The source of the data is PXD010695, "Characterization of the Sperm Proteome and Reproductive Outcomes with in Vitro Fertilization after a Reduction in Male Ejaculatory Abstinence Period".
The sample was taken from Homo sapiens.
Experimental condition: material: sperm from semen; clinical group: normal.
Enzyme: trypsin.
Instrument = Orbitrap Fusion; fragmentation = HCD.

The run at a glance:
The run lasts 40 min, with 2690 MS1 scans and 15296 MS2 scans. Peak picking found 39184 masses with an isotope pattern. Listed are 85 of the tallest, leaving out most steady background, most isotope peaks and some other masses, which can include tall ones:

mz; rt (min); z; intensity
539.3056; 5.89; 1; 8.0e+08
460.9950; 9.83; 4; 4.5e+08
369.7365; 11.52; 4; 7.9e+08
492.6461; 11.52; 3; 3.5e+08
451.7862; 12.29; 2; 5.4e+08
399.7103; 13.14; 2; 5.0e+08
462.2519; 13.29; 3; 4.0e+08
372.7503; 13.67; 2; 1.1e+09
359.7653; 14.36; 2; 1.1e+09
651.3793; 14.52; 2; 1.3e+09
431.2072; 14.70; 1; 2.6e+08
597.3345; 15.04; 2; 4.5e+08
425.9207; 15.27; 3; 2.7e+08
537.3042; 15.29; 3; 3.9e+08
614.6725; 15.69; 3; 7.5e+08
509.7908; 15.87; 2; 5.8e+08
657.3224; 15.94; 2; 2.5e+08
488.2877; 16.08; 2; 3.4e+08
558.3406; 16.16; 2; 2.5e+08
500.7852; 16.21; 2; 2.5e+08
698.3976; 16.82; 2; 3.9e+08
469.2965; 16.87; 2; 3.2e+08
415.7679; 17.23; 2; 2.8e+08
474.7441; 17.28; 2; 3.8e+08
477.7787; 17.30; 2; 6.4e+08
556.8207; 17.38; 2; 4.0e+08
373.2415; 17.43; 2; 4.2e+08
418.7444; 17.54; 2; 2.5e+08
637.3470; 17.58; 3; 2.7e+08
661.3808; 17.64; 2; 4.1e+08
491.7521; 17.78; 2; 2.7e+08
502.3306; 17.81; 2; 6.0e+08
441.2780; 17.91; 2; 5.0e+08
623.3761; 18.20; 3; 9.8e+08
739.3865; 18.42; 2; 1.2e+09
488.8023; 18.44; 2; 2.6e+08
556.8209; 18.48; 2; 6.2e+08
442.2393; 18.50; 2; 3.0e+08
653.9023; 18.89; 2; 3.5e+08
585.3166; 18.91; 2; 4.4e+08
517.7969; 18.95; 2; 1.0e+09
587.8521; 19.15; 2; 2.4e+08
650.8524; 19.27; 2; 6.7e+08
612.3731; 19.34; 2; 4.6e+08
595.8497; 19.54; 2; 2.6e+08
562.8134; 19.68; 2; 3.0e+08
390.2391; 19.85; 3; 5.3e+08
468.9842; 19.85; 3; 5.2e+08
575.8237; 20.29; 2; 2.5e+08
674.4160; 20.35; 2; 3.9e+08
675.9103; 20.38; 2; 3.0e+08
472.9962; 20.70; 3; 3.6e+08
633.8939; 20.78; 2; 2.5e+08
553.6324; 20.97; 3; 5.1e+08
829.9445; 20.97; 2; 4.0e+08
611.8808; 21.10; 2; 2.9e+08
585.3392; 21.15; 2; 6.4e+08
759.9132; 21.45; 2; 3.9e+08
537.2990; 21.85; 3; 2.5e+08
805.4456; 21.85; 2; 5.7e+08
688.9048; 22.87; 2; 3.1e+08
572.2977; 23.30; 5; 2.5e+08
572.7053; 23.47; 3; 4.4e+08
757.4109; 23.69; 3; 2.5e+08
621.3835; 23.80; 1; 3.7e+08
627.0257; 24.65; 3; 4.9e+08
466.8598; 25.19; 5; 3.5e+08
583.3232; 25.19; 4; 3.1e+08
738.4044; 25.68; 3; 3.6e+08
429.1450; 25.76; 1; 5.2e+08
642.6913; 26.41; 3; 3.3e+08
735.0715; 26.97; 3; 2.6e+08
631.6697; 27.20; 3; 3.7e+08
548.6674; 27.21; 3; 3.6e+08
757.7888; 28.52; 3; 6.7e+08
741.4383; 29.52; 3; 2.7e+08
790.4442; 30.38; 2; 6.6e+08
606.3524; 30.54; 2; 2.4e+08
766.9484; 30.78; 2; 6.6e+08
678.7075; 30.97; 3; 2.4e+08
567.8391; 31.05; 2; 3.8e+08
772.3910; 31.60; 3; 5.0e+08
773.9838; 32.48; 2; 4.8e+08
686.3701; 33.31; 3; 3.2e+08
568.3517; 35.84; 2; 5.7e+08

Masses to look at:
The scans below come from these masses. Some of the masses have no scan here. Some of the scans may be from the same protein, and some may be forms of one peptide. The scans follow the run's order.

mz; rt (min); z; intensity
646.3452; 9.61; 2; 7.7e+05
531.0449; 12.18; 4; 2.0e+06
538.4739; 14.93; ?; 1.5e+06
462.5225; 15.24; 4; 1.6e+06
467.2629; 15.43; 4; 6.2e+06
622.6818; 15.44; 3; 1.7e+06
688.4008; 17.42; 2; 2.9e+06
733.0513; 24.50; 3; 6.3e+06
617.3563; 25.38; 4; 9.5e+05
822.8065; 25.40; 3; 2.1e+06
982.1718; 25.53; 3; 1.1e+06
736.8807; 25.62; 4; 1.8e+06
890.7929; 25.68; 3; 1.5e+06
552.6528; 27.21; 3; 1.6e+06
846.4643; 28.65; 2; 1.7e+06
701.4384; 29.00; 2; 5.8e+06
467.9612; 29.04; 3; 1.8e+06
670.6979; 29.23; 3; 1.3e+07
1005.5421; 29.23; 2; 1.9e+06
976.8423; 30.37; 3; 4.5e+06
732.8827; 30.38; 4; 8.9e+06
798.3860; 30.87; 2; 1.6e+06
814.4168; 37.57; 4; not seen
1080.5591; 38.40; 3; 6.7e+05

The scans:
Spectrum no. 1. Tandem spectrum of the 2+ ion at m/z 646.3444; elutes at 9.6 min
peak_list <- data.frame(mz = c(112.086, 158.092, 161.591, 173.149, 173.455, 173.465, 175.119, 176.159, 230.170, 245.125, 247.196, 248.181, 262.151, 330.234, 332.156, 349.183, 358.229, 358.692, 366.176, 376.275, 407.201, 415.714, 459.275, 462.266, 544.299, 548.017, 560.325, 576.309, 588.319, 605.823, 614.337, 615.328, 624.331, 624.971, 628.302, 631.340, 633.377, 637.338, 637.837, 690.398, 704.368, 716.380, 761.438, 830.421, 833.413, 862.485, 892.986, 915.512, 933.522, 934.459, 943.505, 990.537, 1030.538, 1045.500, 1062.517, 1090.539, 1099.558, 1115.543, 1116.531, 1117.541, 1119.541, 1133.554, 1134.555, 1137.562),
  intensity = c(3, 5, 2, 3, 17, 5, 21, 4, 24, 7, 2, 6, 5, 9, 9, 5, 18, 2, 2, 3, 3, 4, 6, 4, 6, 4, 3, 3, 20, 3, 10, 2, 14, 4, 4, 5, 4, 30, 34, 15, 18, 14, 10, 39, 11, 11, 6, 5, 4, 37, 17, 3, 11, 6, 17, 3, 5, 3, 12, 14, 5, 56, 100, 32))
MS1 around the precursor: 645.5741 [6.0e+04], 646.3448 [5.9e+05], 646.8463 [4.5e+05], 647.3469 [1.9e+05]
Fragment ions: 175.119 [y1+ +R], 262.151 [y2+ +S], 349.183 [y3+ +S], 462.266 [y4+ +I], 576.309 [y5+ +N], 704.368 [y6+ +Q], 833.413 [y7+ +E], 934.459 [y8+ +T], 358.229 [b1+ +[+229.1629]-Q], 459.275 [b2+ +T], 588.319 [b3+ +E], 716.380 [b4+ +Q], 830.421 [b5+ +N], 943.505 [b6+ +I], 1030.538 [b7+ +S], 158.092 [y1-NH3+], 245.125 [y2-NH3+], 332.156 [y3-NH3+], 1099.558 [b8-H2O+], 330.234 [a1+], 560.325 [a3+], 915.512 [a6+], 637.338 [p-H2O++], 637.837 [p-NH3++], 112.086 [Imm-R-NH3], 230.170 [whole tag]
Proposed sequence: [+229.1629]-QTEQNISSR [99%]
From: E3 ubiquitin-protein ligase LRSAM1 (LRSAM1, Q6UWE0)

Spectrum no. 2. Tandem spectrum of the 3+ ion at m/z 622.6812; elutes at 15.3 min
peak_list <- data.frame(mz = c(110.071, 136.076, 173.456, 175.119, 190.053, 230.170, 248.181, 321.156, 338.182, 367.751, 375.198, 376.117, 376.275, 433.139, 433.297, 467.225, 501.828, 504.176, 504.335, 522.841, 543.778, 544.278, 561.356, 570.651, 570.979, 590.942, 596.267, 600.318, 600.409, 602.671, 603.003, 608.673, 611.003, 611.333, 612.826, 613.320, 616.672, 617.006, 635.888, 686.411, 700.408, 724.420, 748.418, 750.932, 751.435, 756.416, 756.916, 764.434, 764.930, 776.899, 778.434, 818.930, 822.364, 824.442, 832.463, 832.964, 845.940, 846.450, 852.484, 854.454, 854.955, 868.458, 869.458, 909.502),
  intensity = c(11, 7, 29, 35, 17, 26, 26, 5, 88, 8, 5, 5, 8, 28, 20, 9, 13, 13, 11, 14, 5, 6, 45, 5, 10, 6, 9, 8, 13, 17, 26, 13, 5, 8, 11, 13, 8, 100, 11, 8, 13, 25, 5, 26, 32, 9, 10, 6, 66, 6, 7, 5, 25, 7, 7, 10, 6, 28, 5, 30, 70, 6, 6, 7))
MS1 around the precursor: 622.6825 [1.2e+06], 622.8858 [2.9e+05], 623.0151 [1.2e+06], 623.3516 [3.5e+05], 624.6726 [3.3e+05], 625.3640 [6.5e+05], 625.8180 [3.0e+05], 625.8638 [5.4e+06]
Fragment ions: 175.119 [y1+ +R], 338.182 [y2+ +Y], 467.225 [y3+ +E], 596.267 [y4+ +E], 822.364 [y6+ +PE], 367.751 [b2++ +[+229.1629]-K[+229.1629]F], 522.841 [b5++ +PGR], 635.888 [b7++ +PE], 700.408 [b8++ +E], 764.930 [b9++ +E], 321.156 [y2-NH3+], 756.416 [b9-NH3++], 616.672 [p-H2O+++], 617.006 [p-NH3+++], 136.076 [Imm-Y], 230.170 [whole tag], 756.916 [b9-NH3++ iso1]
Proposed sequence: [+229.1629]-K[+229.1629]FPGRPEEEYR [99%]
From: ATP-binding cassette sub-family F member 3 (ABCF3, Q9NUQ8)

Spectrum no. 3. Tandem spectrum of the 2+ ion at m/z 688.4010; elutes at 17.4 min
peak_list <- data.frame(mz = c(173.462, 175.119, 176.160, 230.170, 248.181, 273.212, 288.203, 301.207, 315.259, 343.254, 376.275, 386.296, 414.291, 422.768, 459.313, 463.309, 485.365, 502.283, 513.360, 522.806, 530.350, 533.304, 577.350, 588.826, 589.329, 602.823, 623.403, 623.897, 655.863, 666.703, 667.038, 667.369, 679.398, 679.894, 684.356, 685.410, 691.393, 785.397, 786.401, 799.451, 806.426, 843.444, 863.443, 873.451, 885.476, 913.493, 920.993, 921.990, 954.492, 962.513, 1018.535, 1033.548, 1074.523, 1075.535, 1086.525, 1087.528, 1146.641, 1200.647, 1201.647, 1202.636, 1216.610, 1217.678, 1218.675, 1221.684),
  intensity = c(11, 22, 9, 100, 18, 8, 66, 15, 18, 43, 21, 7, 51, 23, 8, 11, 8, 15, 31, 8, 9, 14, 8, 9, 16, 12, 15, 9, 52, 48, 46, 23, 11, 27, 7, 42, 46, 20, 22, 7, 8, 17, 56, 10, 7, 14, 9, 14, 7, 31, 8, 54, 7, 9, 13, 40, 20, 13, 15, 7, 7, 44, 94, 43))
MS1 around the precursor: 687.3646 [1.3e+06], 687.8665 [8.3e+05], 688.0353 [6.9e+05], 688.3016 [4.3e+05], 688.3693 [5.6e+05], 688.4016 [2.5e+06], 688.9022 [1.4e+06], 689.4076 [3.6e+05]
Fragment ions: 376.275 [y1+ +K[+229.1629]], 463.309 [y2+ +S], 577.350 [y3+ +N], 691.393 [y4+ +N], 806.426 [y5+ +D], 863.443 [y6+ +G], 962.513 [y7+ +V], 1033.548 [y8+ +A], 343.254 [b1+ +[+229.1629]-L], 414.291 [b2+ +A], 513.360 [b3+ +V], 685.410 [b5+ +GD], 799.451 [b6+ +N], 913.493 [b7+ +N], 315.259 [a1+], 386.296 [a2+], 485.365 [a3+], 679.398 [p-H2O++], 679.894 [p-NH3++], 230.170 [whole tag]
Proposed sequence: [+229.1629]-LAVGDNNSK[+229.1629] [99%]
From: Ras GTPase-activating-like protein IQGAP1 (IQGAP1, P46940)
Another precursor seems to contribute: [+229.1629]-ASNPADVSDLR (2+, m/z 687.36): 175.119 [y1+], 288.203 [y2+], 502.283 [b3+], 589.329 [y5+], 785.397 [b6+], 1086.525 [b9+]

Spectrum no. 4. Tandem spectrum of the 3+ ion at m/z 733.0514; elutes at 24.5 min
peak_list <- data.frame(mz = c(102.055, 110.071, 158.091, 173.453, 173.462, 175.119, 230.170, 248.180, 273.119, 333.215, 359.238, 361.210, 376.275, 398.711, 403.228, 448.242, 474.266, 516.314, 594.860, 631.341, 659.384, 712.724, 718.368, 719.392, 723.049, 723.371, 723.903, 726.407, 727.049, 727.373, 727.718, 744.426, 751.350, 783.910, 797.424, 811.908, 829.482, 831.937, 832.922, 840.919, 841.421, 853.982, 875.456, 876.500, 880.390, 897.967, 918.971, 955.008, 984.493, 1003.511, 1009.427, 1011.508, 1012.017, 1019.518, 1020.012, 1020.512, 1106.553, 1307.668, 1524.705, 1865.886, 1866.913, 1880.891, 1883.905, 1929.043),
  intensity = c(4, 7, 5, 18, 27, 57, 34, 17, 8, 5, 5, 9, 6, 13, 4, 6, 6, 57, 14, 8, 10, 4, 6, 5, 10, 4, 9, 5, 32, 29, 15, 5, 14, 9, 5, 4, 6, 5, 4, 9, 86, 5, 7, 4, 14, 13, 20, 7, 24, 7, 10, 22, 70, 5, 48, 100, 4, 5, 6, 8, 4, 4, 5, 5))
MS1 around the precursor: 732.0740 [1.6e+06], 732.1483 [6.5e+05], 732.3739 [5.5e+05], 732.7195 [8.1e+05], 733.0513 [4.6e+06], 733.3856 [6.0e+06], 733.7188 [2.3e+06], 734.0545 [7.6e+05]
Fragment ions: 175.119 [y1+ +R], 403.228 [y3+ +LD], 516.314 [y4+ +L], 631.341 [y5+ +D], 744.426 [y6+ +I], 594.860 [y8++ +SK[+229.1629]], 659.384 [y9++ +E], 723.903 [y10++ +E], 831.937 [y12++ +SE], 875.456 [y13++ +S], 918.971 [y14++ +S], 361.210 [b1+ +[+229.1629]-M], 448.242 [b2+ +S], 751.350 [b5+ +SSE], 880.390 [b6+ +E], 1009.427 [b7+ +E], 783.910 [b10++ +SK[+229.1629]I], 841.421 [b11++ +D], 897.967 [b12++ +L], 1012.017 [b14++ +LD], 158.091 [y1-NH3+], 273.119 [y2-NH3+], 726.407 [y6-H2O+], 1003.511 [b14-NH3++], 333.215 [a1+], 727.049 [p-H2O+++], 102.055 [Imm-E], 230.170 [whole tag]
Proposed sequence: [+229.1629]-MSSSEEESK[+229.1629]IDLLDR [99%]
From: Tyrosine--tRNA ligase, cytoplasmic (YARS1, P54577)

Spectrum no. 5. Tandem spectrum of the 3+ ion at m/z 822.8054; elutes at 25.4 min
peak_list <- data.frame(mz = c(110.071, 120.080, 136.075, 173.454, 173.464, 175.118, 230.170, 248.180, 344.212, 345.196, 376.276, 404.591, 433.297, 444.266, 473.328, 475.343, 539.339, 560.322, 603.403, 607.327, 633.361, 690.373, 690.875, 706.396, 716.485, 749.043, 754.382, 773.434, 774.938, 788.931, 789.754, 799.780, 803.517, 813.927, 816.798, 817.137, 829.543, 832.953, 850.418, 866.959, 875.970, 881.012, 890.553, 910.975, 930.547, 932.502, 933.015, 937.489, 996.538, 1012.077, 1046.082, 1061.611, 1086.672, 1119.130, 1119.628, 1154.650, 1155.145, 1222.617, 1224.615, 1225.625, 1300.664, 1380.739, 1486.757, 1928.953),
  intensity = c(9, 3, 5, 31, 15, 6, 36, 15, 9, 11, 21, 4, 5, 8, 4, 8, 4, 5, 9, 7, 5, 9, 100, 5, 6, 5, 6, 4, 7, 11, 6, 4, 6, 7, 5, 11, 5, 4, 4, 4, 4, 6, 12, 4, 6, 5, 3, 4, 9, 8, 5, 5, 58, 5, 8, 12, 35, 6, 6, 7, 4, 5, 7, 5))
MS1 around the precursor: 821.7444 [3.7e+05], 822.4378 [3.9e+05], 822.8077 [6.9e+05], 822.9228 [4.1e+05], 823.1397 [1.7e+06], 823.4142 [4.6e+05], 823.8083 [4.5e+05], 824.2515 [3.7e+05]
Fragment ions: 376.276 [y1+ +K[+229.1629]], 475.343 [y2+ +V], 603.403 [y3+ +Q], 716.485 [y4+ +L], 803.517 [y5+ +S], 890.553 [y6+ +S], 1086.672 [y8+ +PV], 881.012 [y12++], 930.547 [y13++ +V], 1012.077 [y14++ +Y], 1061.611 [y15++ +V], 345.196 [b1+ +[+229.1629]-D], 444.266 [b2+ +V], 607.327 [b3+ +Y], 706.396 [b4+ +V], 633.361 [b7++ +DSK[+229.1629]], 1380.739 [b8+ +D], 690.875 [b8++], 788.931 [b10++ +PV], 875.970 [b12++ +SS], 932.502 [b13++ +L], 996.538 [b14++ +Q], 866.959 [b12-H2O++], 816.798 [p-H2O+++], 817.137 [p-NH3+++], 560.322 [internal-DSK[+229.1629]], 136.075 [Imm-Y], 230.170 [whole tag]
Proposed sequence: [+229.1629]-DVYVDSK[+229.1629]DPVSSLQVK[+229.1629] [99%]
From: NADH dehydrogenase [ubiquinone] 1 alpha subcomplex assembly factor 4 (NDUFAF4, Q9P032)

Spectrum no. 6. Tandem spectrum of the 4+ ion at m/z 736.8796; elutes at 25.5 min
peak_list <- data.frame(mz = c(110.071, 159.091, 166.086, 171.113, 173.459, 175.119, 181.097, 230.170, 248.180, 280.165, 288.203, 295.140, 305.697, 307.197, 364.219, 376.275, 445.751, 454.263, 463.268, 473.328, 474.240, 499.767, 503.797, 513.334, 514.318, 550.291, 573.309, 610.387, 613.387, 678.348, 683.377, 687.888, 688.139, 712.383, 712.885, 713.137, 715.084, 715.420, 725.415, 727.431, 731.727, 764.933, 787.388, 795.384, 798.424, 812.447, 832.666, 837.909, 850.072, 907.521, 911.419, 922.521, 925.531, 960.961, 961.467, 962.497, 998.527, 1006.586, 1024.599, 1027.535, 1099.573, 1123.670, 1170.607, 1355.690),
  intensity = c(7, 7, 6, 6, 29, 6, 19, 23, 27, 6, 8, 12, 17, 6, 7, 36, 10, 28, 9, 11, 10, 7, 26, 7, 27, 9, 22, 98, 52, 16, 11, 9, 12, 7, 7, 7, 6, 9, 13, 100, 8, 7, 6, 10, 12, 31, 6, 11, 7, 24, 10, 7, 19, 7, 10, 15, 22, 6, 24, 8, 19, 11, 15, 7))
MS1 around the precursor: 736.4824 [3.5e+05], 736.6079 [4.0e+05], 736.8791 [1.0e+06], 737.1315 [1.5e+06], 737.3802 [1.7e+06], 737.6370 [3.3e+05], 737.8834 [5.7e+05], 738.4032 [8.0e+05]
Fragment ions: 376.275 [y1+ +K[+229.1629]], 513.334 [y2+ +H], 610.387 [y3+ +P], 305.697 [y3++], 725.415 [y4+ +D], 812.447 [y5+ +S], 998.527 [y6+ +W], 499.767 [y6++], 1099.573 [y7+ +T], 550.291 [y7++], 1170.607 [y8+ +A], 1355.690 [y10+ +GQ], 678.348 [y10++], 787.388 [y12++ +SM], 837.909 [y13++ +T], 911.419 [y14++ +M[+15.9949]], 960.961 [y15++ +V], 514.318 [b3+ +[+229.1629]-VNA], 613.387 [b4+ +V], 727.431 [b5+ +N], 925.531 [b7+ +PT], 1024.599 [b8+ +V], 1123.670 [b9+ +V], 907.521 [b7-H2O+], 1006.586 [b8-H2O+], 171.113 [internal-AV], 110.071 [Imm-H], 159.091 [Imm-W], 230.170 [whole tag], 961.467 [y15++ iso1]
Proposed sequence: [+229.1629]-VNAVNPTVVM[+15.9949]TSMGQATWSDPHK[+229.1629] [85%]; alternatively [+229.1629]-VNAVNPTVVMTSM[+15.9949]GQATWSDPHK[+229.1629] [10%]
The doubt is over which residue is modified.
From: L-xylulose reductase (DCXR, Q7Z4W1)

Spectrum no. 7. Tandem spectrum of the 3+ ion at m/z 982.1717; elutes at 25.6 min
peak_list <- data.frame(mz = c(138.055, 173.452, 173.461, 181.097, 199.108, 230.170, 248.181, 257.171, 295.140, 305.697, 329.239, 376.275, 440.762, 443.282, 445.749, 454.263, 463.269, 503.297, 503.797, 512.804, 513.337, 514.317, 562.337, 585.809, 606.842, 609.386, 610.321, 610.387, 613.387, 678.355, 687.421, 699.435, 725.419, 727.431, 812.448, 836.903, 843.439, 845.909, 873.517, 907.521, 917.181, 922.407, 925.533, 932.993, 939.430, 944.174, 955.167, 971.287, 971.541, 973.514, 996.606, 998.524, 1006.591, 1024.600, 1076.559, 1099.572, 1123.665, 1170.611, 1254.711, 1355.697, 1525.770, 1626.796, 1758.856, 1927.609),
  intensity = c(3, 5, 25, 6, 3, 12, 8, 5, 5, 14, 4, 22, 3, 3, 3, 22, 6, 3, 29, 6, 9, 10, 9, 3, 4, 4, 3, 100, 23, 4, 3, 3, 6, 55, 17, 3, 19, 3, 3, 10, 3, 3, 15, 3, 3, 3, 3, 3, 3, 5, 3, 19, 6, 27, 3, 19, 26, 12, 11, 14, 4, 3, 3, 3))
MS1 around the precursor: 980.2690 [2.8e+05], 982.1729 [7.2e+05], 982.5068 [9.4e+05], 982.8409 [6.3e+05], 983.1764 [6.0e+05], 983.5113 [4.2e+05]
The same neutral mass as scan 6, in a different charge state and at about the same time. A modification may sit on another residue here, which would move the fragments between the two sites. Shared peaks include scan 6's y3++, y4+, y5+, y6+, y7+, y8+, y10+ and y10++.
Fragment ions: 376.275 [y1+ +K[+229.1629]], 513.337 [y2+ +H], 257.171 [y2++], 610.387 [y3+ +P], 305.697 [y3++], 725.419 [y4+ +D], 812.448 [y5+ +S], 998.524 [y6+ +W], 1099.572 [y7+ +T], 1170.611 [y8+ +A], 585.809 [y8++], 1355.697 [y10+ +GQ], 678.355 [y10++], 845.909 [y13++ +TSM[+15.9949]], 329.239 [b1+ +[+229.1629]-V], 443.282 [b2+ +N], 514.317 [b3+ +A], 613.387 [b4+ +V], 727.431 [b5+ +N], 925.533 [b7+ +PT], 1024.600 [b8+ +V], 1123.665 [b9+ +V], 1254.711 [b10+ +M], 1525.770 [y12-CH4SO+], 836.903 [y13-H2O++], 907.521 [b7-H2O+], 1006.591 [b8-H2O+], 699.435 [a5+], 996.606 [a8+], 181.097 [internal-PT-H2O], 199.108 [internal-PT], 230.170 [whole tag]
Proposed sequence: [+229.1629]-VNAVNPTVVMTSM[+15.9949]GQATWSDPHK[+229.1629] [98%]
From: L-xylulose reductase (DCXR, Q7Z4W1)

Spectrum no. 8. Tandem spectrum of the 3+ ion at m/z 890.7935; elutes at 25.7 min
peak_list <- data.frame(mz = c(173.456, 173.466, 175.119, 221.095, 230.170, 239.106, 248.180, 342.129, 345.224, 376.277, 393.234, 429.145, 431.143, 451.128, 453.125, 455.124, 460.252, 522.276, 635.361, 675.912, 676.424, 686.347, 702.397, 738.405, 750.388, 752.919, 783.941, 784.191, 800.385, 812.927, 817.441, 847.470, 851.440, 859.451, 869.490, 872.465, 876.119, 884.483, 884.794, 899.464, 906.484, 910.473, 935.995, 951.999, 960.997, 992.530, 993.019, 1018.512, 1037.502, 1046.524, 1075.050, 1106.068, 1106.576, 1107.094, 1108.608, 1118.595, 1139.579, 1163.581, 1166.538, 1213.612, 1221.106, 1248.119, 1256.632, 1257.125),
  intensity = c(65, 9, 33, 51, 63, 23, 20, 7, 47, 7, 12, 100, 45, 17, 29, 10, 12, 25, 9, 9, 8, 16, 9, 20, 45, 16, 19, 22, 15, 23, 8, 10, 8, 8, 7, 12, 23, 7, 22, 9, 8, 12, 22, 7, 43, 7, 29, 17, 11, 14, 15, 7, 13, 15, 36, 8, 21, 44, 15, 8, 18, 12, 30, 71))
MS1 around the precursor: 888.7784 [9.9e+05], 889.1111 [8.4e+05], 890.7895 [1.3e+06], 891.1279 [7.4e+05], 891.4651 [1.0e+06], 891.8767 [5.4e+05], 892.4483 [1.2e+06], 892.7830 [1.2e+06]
Fragment ions: 175.119 [y1+ +R], 345.224 [y3+ +VA], 460.252 [y4+ +D], 686.347 [y6+ +PE], 800.385 [y7+ +N], 899.464 [y8+ +V], 1046.524 [y9+ +F], 702.397 [y10++ +K[+229.1629]], 752.919 [y11++ +T], 817.441 [y12++ +E], 910.473 [y14++ +GE], 960.997 [y15++ +T], 1018.512 [y16++ +D], 1075.050 [y17++ +I], 1139.579 [y18++ +E], 393.234 [b1+ +[+229.1629]-Y], 522.276 [b2+ +E], 635.361 [b3+ +I], 750.388 [b4+ +D], 851.440 [b5+ +T], 1037.502 [b7+ +GE], 1166.538 [b8+ +E], 812.927 [b10++ +TK[+229.1629]], 935.995 [b12++ +FV], 993.019 [b13++ +N], 1106.068 [b15++ +PE], 1163.581 [b16++ +D], 951.999 [y15-H2O++], 884.794 [p-H2O+++], 342.129 [internal-PED], 230.170 [whole tag], 1106.576 [b15++ iso1]
Proposed sequence: [+229.1629]-YEIDTGEETK[+229.1629]FVNPEDVAR [99%]
From: Heat shock 70 kDa protein 14 (HSPA14, Q0VDF9)

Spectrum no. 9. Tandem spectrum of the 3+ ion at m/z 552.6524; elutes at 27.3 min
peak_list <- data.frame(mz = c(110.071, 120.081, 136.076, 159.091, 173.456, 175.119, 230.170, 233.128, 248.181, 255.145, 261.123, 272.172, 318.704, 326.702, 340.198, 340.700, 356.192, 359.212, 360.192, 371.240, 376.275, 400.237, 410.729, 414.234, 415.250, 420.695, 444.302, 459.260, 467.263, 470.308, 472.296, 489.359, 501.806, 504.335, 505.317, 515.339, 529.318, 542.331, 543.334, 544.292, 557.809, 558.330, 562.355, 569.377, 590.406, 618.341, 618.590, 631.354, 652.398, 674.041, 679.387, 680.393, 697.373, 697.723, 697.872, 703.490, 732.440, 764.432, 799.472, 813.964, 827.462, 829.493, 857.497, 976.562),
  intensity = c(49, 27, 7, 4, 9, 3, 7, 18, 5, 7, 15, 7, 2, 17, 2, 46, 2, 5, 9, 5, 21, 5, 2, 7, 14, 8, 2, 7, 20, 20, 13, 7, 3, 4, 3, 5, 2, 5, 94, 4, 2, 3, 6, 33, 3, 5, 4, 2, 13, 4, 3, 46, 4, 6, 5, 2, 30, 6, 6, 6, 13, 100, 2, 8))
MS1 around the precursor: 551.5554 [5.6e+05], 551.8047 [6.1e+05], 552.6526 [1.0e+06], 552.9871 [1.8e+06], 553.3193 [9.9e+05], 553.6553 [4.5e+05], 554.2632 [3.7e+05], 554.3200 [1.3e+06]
Fragment ions: 175.119 [y1+ +R], 272.172 [y2+ +P], 371.240 [y3+ +V], 470.308 [y4+ +V], 569.377 [y5+ +V], 732.440 [y6+ +Y], 829.493 [y7+ +P], 415.250 [y7++], 976.562 [y8+ +F], 359.212 [b1+ +[+229.1629]-E], 472.296 [b2+ +L], 543.334 [b3+ +A], 680.393 [b4+ +H], 340.700 [b4++], 827.462 [b5+ +F], 414.234 [b5++], 544.292 [b7++ +PY], 255.145 [y2-NH3+], 444.302 [a2+], 515.339 [a3+], 652.398 [a4+], 799.472 [a5+], 233.128 [internal-PY-CO], 261.123 [internal-PY], 360.192 [internal-PYV], 459.260 [internal-PYVV], 558.330 [internal-PYVVV], 110.071 [Imm-H], 120.081 [Imm-F], 136.076 [Imm-Y], 230.170 [whole tag]
Proposed sequence: [+229.1629]-ELAHFPYVVVPR [99%]
From: Uncharacterized aarF domain-containing protein kinase 5 (ADCK5, Q3MIX3)

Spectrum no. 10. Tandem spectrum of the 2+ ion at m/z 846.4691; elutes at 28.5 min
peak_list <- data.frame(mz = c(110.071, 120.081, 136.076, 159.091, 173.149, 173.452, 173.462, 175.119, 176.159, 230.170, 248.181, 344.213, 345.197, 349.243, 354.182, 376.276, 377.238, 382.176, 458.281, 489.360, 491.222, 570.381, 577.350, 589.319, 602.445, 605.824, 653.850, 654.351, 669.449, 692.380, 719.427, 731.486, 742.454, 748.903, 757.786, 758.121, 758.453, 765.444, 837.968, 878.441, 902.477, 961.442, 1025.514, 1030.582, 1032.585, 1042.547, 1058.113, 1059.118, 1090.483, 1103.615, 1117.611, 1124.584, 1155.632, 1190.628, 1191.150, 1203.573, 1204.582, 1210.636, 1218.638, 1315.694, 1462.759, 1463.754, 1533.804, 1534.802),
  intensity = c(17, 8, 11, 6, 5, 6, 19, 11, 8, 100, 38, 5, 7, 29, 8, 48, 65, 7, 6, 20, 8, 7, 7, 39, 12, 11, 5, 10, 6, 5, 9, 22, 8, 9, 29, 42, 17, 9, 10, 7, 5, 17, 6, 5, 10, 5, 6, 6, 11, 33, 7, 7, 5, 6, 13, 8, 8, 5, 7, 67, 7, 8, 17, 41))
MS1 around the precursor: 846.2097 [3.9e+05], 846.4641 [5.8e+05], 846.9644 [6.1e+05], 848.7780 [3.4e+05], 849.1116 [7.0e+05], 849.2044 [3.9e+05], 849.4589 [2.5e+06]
Fragment ions: 376.276 [y1+ +K[+229.1629]], 489.360 [y2+ +L], 602.445 [y3+ +L], 731.486 [y4+ +E], 1032.585 [y7+ +GED], 1103.615 [y8+ +A], 1218.638 [y9+ +D], 1315.694 [y10+ +P], 377.238 [b1+ +[+229.1629]-F], 589.319 [b3+ +PD], 961.442 [b7+], 1090.483 [b8+ +E], 1203.573 [b9+ +L], 349.243 [a1+], 120.081 [Imm-F], 230.170 [whole tag], 1204.582 [b9+ iso1]
Proposed sequence: [+229.1629]-FPDAGEDELLK[+229.1629] [99%]
From: Ras GTPase-activating-like protein IQGAP1 (IQGAP1, P46940)

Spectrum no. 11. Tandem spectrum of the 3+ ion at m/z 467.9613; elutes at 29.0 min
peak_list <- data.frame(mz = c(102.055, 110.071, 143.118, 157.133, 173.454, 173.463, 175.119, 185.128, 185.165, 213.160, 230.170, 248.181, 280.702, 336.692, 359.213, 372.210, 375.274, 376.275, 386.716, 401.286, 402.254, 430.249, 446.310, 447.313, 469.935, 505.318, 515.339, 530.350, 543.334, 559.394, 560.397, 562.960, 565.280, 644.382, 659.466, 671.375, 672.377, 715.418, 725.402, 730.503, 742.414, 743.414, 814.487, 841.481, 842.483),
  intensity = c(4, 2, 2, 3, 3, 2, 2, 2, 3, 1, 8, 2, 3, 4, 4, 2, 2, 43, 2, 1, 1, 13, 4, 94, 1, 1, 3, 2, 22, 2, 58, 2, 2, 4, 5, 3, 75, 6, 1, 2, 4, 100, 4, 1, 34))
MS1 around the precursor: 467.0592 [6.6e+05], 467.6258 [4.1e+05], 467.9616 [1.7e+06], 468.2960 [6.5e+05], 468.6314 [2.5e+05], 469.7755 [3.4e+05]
Fragment ions: 376.275 [y1+ +K[+229.1629]], 447.313 [y2+ +A], 560.397 [y3+ +L], 280.702 [y3++], 659.466 [y4+ +V], 730.503 [y5+ +A], 359.213 [b1+ +[+229.1629]-E], 430.249 [b2+ +A], 543.334 [b3+ +L], 672.377 [b4+ +E], 743.414 [b5+ +A], 842.483 [b6+ +V], 725.402 [b5-H2O+], 402.254 [a2+], 515.339 [a3+], 644.382 [a4+], 715.418 [a5+], 814.487 [a6+], 157.133 [internal-AL-CO], 185.128 [internal-AL], 185.165 [internal-VL-CO], 213.160 [internal-VL], 102.055 [Imm-E], 230.170 [whole tag]
Proposed sequence: [+229.1629]-EALEAVLAK[+229.1629] [99%]
From: L-fucose kinase (FCSK, Q8N0W3)

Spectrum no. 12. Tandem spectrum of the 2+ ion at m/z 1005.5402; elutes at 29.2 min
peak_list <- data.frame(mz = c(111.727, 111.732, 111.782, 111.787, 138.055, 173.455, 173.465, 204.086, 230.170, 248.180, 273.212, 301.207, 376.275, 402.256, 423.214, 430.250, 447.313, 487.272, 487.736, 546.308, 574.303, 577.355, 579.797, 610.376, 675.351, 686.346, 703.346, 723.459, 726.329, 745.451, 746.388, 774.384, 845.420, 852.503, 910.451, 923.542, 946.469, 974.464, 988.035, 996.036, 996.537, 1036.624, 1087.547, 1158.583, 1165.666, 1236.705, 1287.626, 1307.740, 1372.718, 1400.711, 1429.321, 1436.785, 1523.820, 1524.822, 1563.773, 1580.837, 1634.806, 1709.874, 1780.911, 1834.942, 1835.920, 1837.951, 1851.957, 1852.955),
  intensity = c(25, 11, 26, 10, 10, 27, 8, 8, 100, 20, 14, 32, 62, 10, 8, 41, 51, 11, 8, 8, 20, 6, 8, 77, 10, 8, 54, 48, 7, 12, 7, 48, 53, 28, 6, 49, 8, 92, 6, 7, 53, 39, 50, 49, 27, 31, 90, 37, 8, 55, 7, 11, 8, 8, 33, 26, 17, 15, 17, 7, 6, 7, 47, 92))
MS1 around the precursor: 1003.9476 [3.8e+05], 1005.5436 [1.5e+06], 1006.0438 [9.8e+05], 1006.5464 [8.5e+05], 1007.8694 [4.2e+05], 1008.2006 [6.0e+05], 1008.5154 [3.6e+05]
Fragment ions: 376.275 [y1+ +K[+229.1629]], 447.313 [y2+ +A], 610.376 [y3+ +Y], 723.459 [y4+ +I], 852.503 [y5+ +E], 923.542 [y6+ +A], 1036.624 [y7+ +L], 1165.666 [y8+ +E], 1236.705 [y9+ +A], 1307.740 [y10+ +A], 1436.785 [y11+ +E], 1523.820 [y12+ +S], 1580.837 [y13+ +G], 1709.874 [y14+ +E], 301.207 [b1+ +[+229.1629]-A], 430.250 [b2+ +E], 487.272 [b3+ +G], 574.303 [b4+ +S], 703.346 [b5+ +E], 774.384 [b6+ +A], 845.420 [b7+ +A], 974.464 [b8+ +E], 1087.547 [b9+ +L], 1158.583 [b10+ +A], 1287.626 [b11+ +E], 1400.711 [b12+ +I], 1563.773 [b13+ +Y], 1634.806 [b14+ +A], 273.212 [a1+], 402.256 [a2+], 546.308 [a4+], 675.351 [a5+], 746.388 [a6+], 946.469 [a8+], 1372.718 [a12+], 996.537 [p-H2O++], 230.170 [whole tag], 1524.822 [y12+ iso1]
Proposed sequence: [+229.1629]-AEGSEAAELAEIYAK[+229.1629] [99%]
From: ATP-binding cassette sub-family F member 3 (ABCF3, Q9NUQ8)

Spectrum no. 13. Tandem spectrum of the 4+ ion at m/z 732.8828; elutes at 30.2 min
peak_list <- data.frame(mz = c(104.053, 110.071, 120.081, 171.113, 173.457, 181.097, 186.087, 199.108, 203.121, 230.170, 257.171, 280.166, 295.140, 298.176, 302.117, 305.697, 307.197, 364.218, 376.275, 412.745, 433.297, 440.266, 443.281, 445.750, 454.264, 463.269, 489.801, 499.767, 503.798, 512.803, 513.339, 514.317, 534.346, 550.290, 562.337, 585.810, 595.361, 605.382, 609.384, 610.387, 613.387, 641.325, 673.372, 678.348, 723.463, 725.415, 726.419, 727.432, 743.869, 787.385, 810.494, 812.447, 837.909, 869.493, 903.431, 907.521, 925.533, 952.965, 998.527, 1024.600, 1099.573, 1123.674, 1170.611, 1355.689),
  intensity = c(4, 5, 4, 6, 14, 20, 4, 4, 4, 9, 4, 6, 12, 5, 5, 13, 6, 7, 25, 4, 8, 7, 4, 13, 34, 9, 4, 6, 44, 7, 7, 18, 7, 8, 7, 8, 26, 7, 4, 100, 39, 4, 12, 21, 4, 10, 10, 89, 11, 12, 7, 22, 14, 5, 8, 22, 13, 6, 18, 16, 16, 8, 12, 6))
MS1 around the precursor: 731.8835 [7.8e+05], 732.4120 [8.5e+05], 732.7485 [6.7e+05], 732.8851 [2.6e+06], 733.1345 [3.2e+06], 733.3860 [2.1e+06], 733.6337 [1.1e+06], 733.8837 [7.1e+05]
Relative to scan 6, this peptide measures about 15.99 Da lighter. Recurring here: scan 6's y6++, y7+, y7++, y8+, y10+, y10++, y12++ and y13++. Shifted by that mass, divided by the ion's charge: that scan's y14++ to 903.431, y15++ to 952.965.
Fragment ions: 376.275 [y1+ +K[+229.1629]], 513.339 [y2+ +H], 257.171 [y2++], 610.387 [y3+ +P], 305.697 [y3++], 725.415 [y4+ +D], 812.447 [y5+ +S], 998.527 [y6+ +W], 499.767 [y6++], 1099.573 [y7+ +T], 550.290 [y7++], 1170.611 [y8+ +A], 585.810 [y8++], 1355.689 [y10+ +GQ], 678.348 [y10++], 743.869 [y11++ +M], 787.385 [y12++ +S], 837.909 [y13++ +T], 903.431 [y14++ +M], 952.965 [y15++ +V], 443.281 [b2+ +[+229.1629]-VN], 514.317 [b3+ +A], 613.387 [b4+ +V], 727.432 [b5+ +N], 925.533 [b7+ +PT], 1024.600 [b8+ +V], 1123.674 [b9+ +V], 641.325 [y9-NH3++], 907.521 [b7-H2O+], 171.113 [internal-AV], 181.097 [internal-PT-H2O], 186.087 [internal-NA], 199.108 [internal-PT], 280.166 [internal-PTV-H2O], 298.176 [internal-PTV], 104.053 [Imm-M], 110.071 [Imm-H], 230.170 [whole tag]
Proposed sequence: [+229.1629]-VNAVNPTVVMTSMGQATWSDPHK[+229.1629] [99%]
From: L-xylulose reductase (DCXR, Q7Z4W1)
Another precursor seems to contribute: [+229.1629]-EGGSIPVTLTFQEATGK[+229.1629] (3+, m/z 731.74): 433.297 [y2+], 534.346 [y3+], 605.382 [y4+], 673.372 [b5+], 869.493 [b7+]

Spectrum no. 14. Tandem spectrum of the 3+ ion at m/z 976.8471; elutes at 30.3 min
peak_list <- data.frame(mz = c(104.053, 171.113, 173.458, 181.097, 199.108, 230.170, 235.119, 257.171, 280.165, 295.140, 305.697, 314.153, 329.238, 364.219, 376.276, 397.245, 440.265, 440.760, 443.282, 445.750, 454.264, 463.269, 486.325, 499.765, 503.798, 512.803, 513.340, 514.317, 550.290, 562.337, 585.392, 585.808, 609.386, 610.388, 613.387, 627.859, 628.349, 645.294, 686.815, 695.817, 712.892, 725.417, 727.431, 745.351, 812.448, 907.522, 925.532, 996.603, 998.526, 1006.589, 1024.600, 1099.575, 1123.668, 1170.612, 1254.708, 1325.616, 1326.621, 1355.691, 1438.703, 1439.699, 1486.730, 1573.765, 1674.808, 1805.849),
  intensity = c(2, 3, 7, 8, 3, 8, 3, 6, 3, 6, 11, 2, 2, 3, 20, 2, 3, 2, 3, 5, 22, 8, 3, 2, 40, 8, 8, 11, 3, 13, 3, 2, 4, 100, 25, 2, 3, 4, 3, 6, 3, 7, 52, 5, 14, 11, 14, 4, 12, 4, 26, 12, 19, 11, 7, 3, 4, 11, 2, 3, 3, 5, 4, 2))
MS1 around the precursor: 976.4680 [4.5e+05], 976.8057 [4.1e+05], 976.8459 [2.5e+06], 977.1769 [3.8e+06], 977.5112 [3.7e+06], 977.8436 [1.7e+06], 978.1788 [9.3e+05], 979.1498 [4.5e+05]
The same neutral mass as scan 13, at another charge and at about the same time. The peaks in common include scan 13's y5+, y6+, y6++, y7+, y7++, y8+, y8++ and y10+.
Fragment ions: 376.276 [y1+ +K[+229.1629]], 513.340 [y2+ +H], 257.171 [y2++], 610.388 [y3+ +P], 305.697 [y3++], 725.417 [y4+ +D], 812.448 [y5+ +S], 998.526 [y6+ +W], 499.765 [y6++], 1099.575 [y7+ +T], 550.290 [y7++], 1170.612 [y8+ +A], 585.808 [y8++], 1355.691 [y10+ +GQ], 1486.730 [y11+ +M], 1573.765 [y12+ +S], 1674.808 [y13+ +T], 1805.849 [y14+ +M], 329.238 [b1+ +[+229.1629]-V], 443.282 [b2+ +N], 514.317 [b3+ +A], 613.387 [b4+ +V], 727.431 [b5+ +N], 925.532 [b7+ +PT], 1024.600 [b8+ +V], 1123.668 [b9+ +V], 1254.708 [b10+ +M], 907.522 [b7-H2O+], 1006.589 [b8-H2O+], 486.325 [a3+], 585.392 [a4+], 996.603 [a8+], 171.113 [internal-AV], 181.097 [internal-PT-H2O], 199.108 [internal-PT], 235.119 [internal-PH], 397.245 [internal-PTVV], 104.053 [Imm-M], 230.170 [whole tag]
Proposed sequence: [+229.1629]-VNAVNPTVVMTSMGQATWSDPHK[+229.1629] [90%]
From: L-xylulose reductase (DCXR, Q7Z4W1)

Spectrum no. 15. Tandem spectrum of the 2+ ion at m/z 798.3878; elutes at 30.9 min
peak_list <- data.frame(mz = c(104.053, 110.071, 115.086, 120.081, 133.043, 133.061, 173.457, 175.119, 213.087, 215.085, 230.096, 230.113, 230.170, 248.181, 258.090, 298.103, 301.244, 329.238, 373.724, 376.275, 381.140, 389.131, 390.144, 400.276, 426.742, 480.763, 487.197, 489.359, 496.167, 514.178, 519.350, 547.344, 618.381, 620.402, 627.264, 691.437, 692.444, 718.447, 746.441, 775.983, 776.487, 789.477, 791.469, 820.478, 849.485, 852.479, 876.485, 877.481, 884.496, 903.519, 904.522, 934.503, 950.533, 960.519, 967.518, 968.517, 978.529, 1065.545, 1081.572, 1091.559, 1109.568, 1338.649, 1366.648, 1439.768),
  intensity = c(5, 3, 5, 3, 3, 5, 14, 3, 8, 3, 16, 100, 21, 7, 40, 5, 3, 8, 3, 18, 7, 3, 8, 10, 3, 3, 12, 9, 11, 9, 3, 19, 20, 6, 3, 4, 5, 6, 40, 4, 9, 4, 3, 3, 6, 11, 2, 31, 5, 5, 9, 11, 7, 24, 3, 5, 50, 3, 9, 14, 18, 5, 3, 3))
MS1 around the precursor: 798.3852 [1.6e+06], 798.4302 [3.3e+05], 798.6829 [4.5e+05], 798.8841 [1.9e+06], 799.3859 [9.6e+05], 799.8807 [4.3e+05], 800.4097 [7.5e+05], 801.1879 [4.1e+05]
Fragment ions: 133.061 [y1+ +N], 230.113 [y2+ +P], 390.144 [y3+ +C[+57.0215]], 487.197 [y4+ +P], 329.238 [b1+ +[+229.1629]-V], 400.276 [b2+ +A], 547.344 [b3+ +F], 618.381 [b4+ +A], 746.441 [b5+ +Q], 877.481 [b6+ +M], 978.529 [b7+ +T], 1109.568 [b8+ +M], 1366.648 [b10+ +PC[+57.0215]], 213.087 [y2-NH3+], 960.519 [b7-H2O+], 1091.559 [b8-H2O+], 301.244 [a1+], 519.350 [a3+], 718.447 [a5+], 849.485 [a6+], 950.533 [a7+], 1081.572 [a8+], 1338.649 [a10+], 230.096 [internal-PC[+57.0215]-CO], 258.090 [internal-PC[+57.0215]], 389.131 [internal-MPC[+57.0215]], 104.053 [Imm-M], 120.081 [Imm-F], 133.043 [Imm-C(cam)], 230.170 [whole tag]
Proposed sequence: [+229.1629]-VAFAQMTMPC[+57.0215]PN [90%]
From: ATP-binding cassette sub-family F member 3 (ABCF3, Q9NUQ8)

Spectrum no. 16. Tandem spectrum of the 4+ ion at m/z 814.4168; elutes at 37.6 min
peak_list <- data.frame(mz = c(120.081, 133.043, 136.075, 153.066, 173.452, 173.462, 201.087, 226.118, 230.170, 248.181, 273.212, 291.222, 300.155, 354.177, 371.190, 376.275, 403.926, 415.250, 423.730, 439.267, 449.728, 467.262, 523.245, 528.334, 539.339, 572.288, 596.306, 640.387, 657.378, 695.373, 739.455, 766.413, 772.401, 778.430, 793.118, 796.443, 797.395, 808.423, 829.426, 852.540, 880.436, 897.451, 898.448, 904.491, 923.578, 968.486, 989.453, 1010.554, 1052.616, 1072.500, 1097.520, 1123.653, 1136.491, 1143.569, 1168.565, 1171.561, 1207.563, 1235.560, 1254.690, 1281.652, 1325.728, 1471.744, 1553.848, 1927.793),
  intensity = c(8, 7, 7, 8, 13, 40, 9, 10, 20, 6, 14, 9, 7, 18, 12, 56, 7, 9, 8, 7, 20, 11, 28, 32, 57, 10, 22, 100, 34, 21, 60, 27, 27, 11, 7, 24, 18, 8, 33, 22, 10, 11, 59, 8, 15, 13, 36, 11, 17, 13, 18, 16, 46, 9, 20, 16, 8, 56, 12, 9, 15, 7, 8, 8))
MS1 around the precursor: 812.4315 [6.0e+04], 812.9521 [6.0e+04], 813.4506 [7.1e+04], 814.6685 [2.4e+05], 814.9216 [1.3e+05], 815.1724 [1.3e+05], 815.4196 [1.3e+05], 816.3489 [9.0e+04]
Fragment ions: 376.275 [y1+ +K[+229.1629]], 539.339 [y2+ +Y], 640.387 [y3+ +T], 739.455 [y4+ +V], 852.540 [y5+ +L], 923.578 [y6+ +A], 1052.616 [y7+ +E], 1123.653 [y8+ +A], 1254.690 [y9+ +M], 1325.728 [y10+ +A], 1553.848 [y12+ +EV], 1010.554 [y18++], 415.250 [b2+ +[+229.1629]-NA], 528.334 [b3+ +I], 657.378 [b4+ +E], 772.401 [b5+ +D], 829.426 [b6+ +G], 989.453 [b7+ +C[+57.0215]], 1136.491 [b8+ +M[+15.9949]], 1235.560 [b9+ +V], 1072.500 [b8-CH4SO+], 1171.561 [b9-CH4SO+], 1207.563 [a9+], 201.087 [internal-AE], 226.118 [internal-PGA], 300.155 [internal-EVA], 354.177 [internal-PGAGA], 371.190 [internal-GAIE], 467.262 [internal-PGAGAI], 133.043 [Imm-C(cam)], 136.075 [Imm-Y], 230.170 [whole tag]
Proposed sequence: [+229.1629]-NAIEDGC[+57.0215]M[+15.9949]VPGAGAIEVAMAEALVTYK[+229.1629] [99%]
From: T-complex protein 1 subunit zeta-2 (CCT6B, Q92526)

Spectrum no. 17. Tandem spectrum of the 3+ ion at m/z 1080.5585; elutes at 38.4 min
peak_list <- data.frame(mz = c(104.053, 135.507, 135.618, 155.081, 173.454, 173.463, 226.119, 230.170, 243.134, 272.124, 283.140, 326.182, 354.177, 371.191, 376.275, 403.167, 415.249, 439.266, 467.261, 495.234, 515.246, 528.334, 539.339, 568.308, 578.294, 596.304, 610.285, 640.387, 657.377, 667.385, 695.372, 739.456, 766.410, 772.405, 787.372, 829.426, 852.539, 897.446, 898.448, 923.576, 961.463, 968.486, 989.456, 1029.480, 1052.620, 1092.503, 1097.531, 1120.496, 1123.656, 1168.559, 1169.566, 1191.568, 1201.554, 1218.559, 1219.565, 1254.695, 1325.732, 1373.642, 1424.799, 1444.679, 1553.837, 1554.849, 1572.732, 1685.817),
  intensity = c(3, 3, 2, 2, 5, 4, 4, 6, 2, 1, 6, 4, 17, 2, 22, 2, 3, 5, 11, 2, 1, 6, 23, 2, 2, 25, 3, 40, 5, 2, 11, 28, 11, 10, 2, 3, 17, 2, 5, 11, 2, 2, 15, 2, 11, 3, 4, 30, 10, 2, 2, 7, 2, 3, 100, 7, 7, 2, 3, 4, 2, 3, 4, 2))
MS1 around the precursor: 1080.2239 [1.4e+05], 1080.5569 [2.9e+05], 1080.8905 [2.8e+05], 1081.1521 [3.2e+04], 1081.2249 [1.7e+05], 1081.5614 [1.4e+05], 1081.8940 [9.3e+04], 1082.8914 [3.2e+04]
Fragment ions: 376.275 [y1+ +K[+229.1629]], 539.339 [y2+ +Y], 640.387 [y3+ +T], 739.456 [y4+ +V], 852.539 [y5+ +L], 923.576 [y6+ +A], 1052.620 [y7+ +E], 1123.656 [y8+ +A], 1254.695 [y9+ +M], 1325.732 [y10+ +A], 1424.799 [y11+ +V], 1553.837 [y12+ +E], 415.249 [b2+ +[+229.1629]-NA], 528.334 [b3+ +I], 657.377 [b4+ +E], 772.405 [b5+ +D], 829.426 [b6+ +G], 989.456 [b7+ +C[+57.0215]], 1120.496 [b8+ +M], 1219.565 [b9+ +V], 1373.642 [b11+ +PG], 1444.679 [b12+ +A], 1572.732 [b14+ +GA], 1685.817 [b15+ +I], 1201.554 [b9-H2O+], 961.463 [a7+], 1092.503 [a8+], 1191.568 [a9+], 155.081 [internal-PG], 226.119 [internal-PGA], 243.134 [internal-IE], 272.124 [internal-AEA], 283.140 [internal-PGAG], 354.177 [internal-PGAGA], 371.191 [internal-GAIE], 403.167 [internal-AMAE], 467.261 [internal-PGAGAI], 104.053 [Imm-M], 230.170 [whole tag], 1554.849 [y12+ iso1]
Proposed sequence: [+229.1629]-NAIEDGC[+57.0215]MVPGAGAIEVAMAEALVTYK[+229.1629] at M+1 [99%]
From: T-complex protein 1 subunit zeta-2 (CCT6B, Q92526)

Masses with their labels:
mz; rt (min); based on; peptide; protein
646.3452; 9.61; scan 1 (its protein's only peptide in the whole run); [+229.1629]-QTEQNISSR; LRSAM1 (rests on one peptide)
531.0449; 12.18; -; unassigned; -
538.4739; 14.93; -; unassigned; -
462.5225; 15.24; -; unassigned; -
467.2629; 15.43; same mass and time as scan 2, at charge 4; [+229.1629]-K[+229.1629]FPGRPEEEYR; ABCF3
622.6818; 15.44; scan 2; [+229.1629]-K[+229.1629]FPGRPEEEYR; ABCF3
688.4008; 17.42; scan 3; [+229.1629]-LAVGDNNSK[+229.1629]; IQGAP1
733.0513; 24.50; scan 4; [+229.1629]-MSSSEEESK[+229.1629]IDLLDR; YARS1
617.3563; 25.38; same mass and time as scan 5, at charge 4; [+229.1629]-DVYVDSK[+229.1629]DPVSSLQVK[+229.1629]; NDUFAF4
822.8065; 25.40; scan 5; [+229.1629]-DVYVDSK[+229.1629]DPVSSLQVK[+229.1629]; NDUFAF4
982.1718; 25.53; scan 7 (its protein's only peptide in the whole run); [+229.1629]-VNAVNPTVVMTSM[+15.9949]GQATWSDPHK[+229.1629]; DCXR (rests on one peptide)
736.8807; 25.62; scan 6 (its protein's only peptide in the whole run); [+229.1629]-VNAVNPTVVM[+15.9949]TSMGQATWSDPHK[+229.1629] (site uncertain); DCXR (rests on one peptide)
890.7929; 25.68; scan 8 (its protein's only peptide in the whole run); [+229.1629]-YEIDTGEETK[+229.1629]FVNPEDVAR; HSPA14 (rests on one peptide)
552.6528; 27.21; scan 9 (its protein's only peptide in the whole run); [+229.1629]-ELAHFPYVVVPR; ADCK5 (rests on one peptide)
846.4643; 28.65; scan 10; [+229.1629]-FPDAGEDELLK[+229.1629]; IQGAP1
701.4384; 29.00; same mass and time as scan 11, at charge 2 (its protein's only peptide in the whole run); [+229.1629]-EALEAVLAK[+229.1629]; FCSK (rests on one peptide)
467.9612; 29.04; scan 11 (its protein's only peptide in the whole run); [+229.1629]-EALEAVLAK[+229.1629]; FCSK (rests on one peptide)
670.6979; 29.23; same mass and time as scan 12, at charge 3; [+229.1629]-AEGSEAAELAEIYAK[+229.1629]; ABCF3
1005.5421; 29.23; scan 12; [+229.1629]-AEGSEAAELAEIYAK[+229.1629]; ABCF3
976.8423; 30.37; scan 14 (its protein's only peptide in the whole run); [+229.1629]-VNAVNPTVVMTSMGQATWSDPHK[+229.1629]; DCXR (rests on one peptide)
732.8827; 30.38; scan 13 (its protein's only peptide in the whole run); [+229.1629]-VNAVNPTVVMTSMGQATWSDPHK[+229.1629]; DCXR (rests on one peptide)
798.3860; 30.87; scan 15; [+229.1629]-VAFAQMTMPC[+57.0215]PN; ABCF3
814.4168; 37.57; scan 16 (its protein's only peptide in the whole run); [+229.1629]-NAIEDGC[+57.0215]M[+15.9949]VPGAGAIEVAMAEALVTYK[+229.1629]; CCT6B (rests on one peptide)
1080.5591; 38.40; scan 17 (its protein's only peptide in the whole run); [+229.1629]-NAIEDGC[+57.0215]MVPGAGAIEVAMAEALVTYK[+229.1629] at M+1; CCT6B (rests on one peptide)

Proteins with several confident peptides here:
- Scans 2, 12 and 15: 3 peptides of ATP-binding cassette sub-family F member 3 (ABCF3, Q9NUQ8). These scans cover residues 280-294, 581-591 and 619-630 of its 709 residues.
- Scans 3 and 10: 2 peptides of Ras GTPase-activating-like protein IQGAP1 (IQGAP1, P46940). These scans cover residues 676-684 and 1175-1185 of its 1657 residues.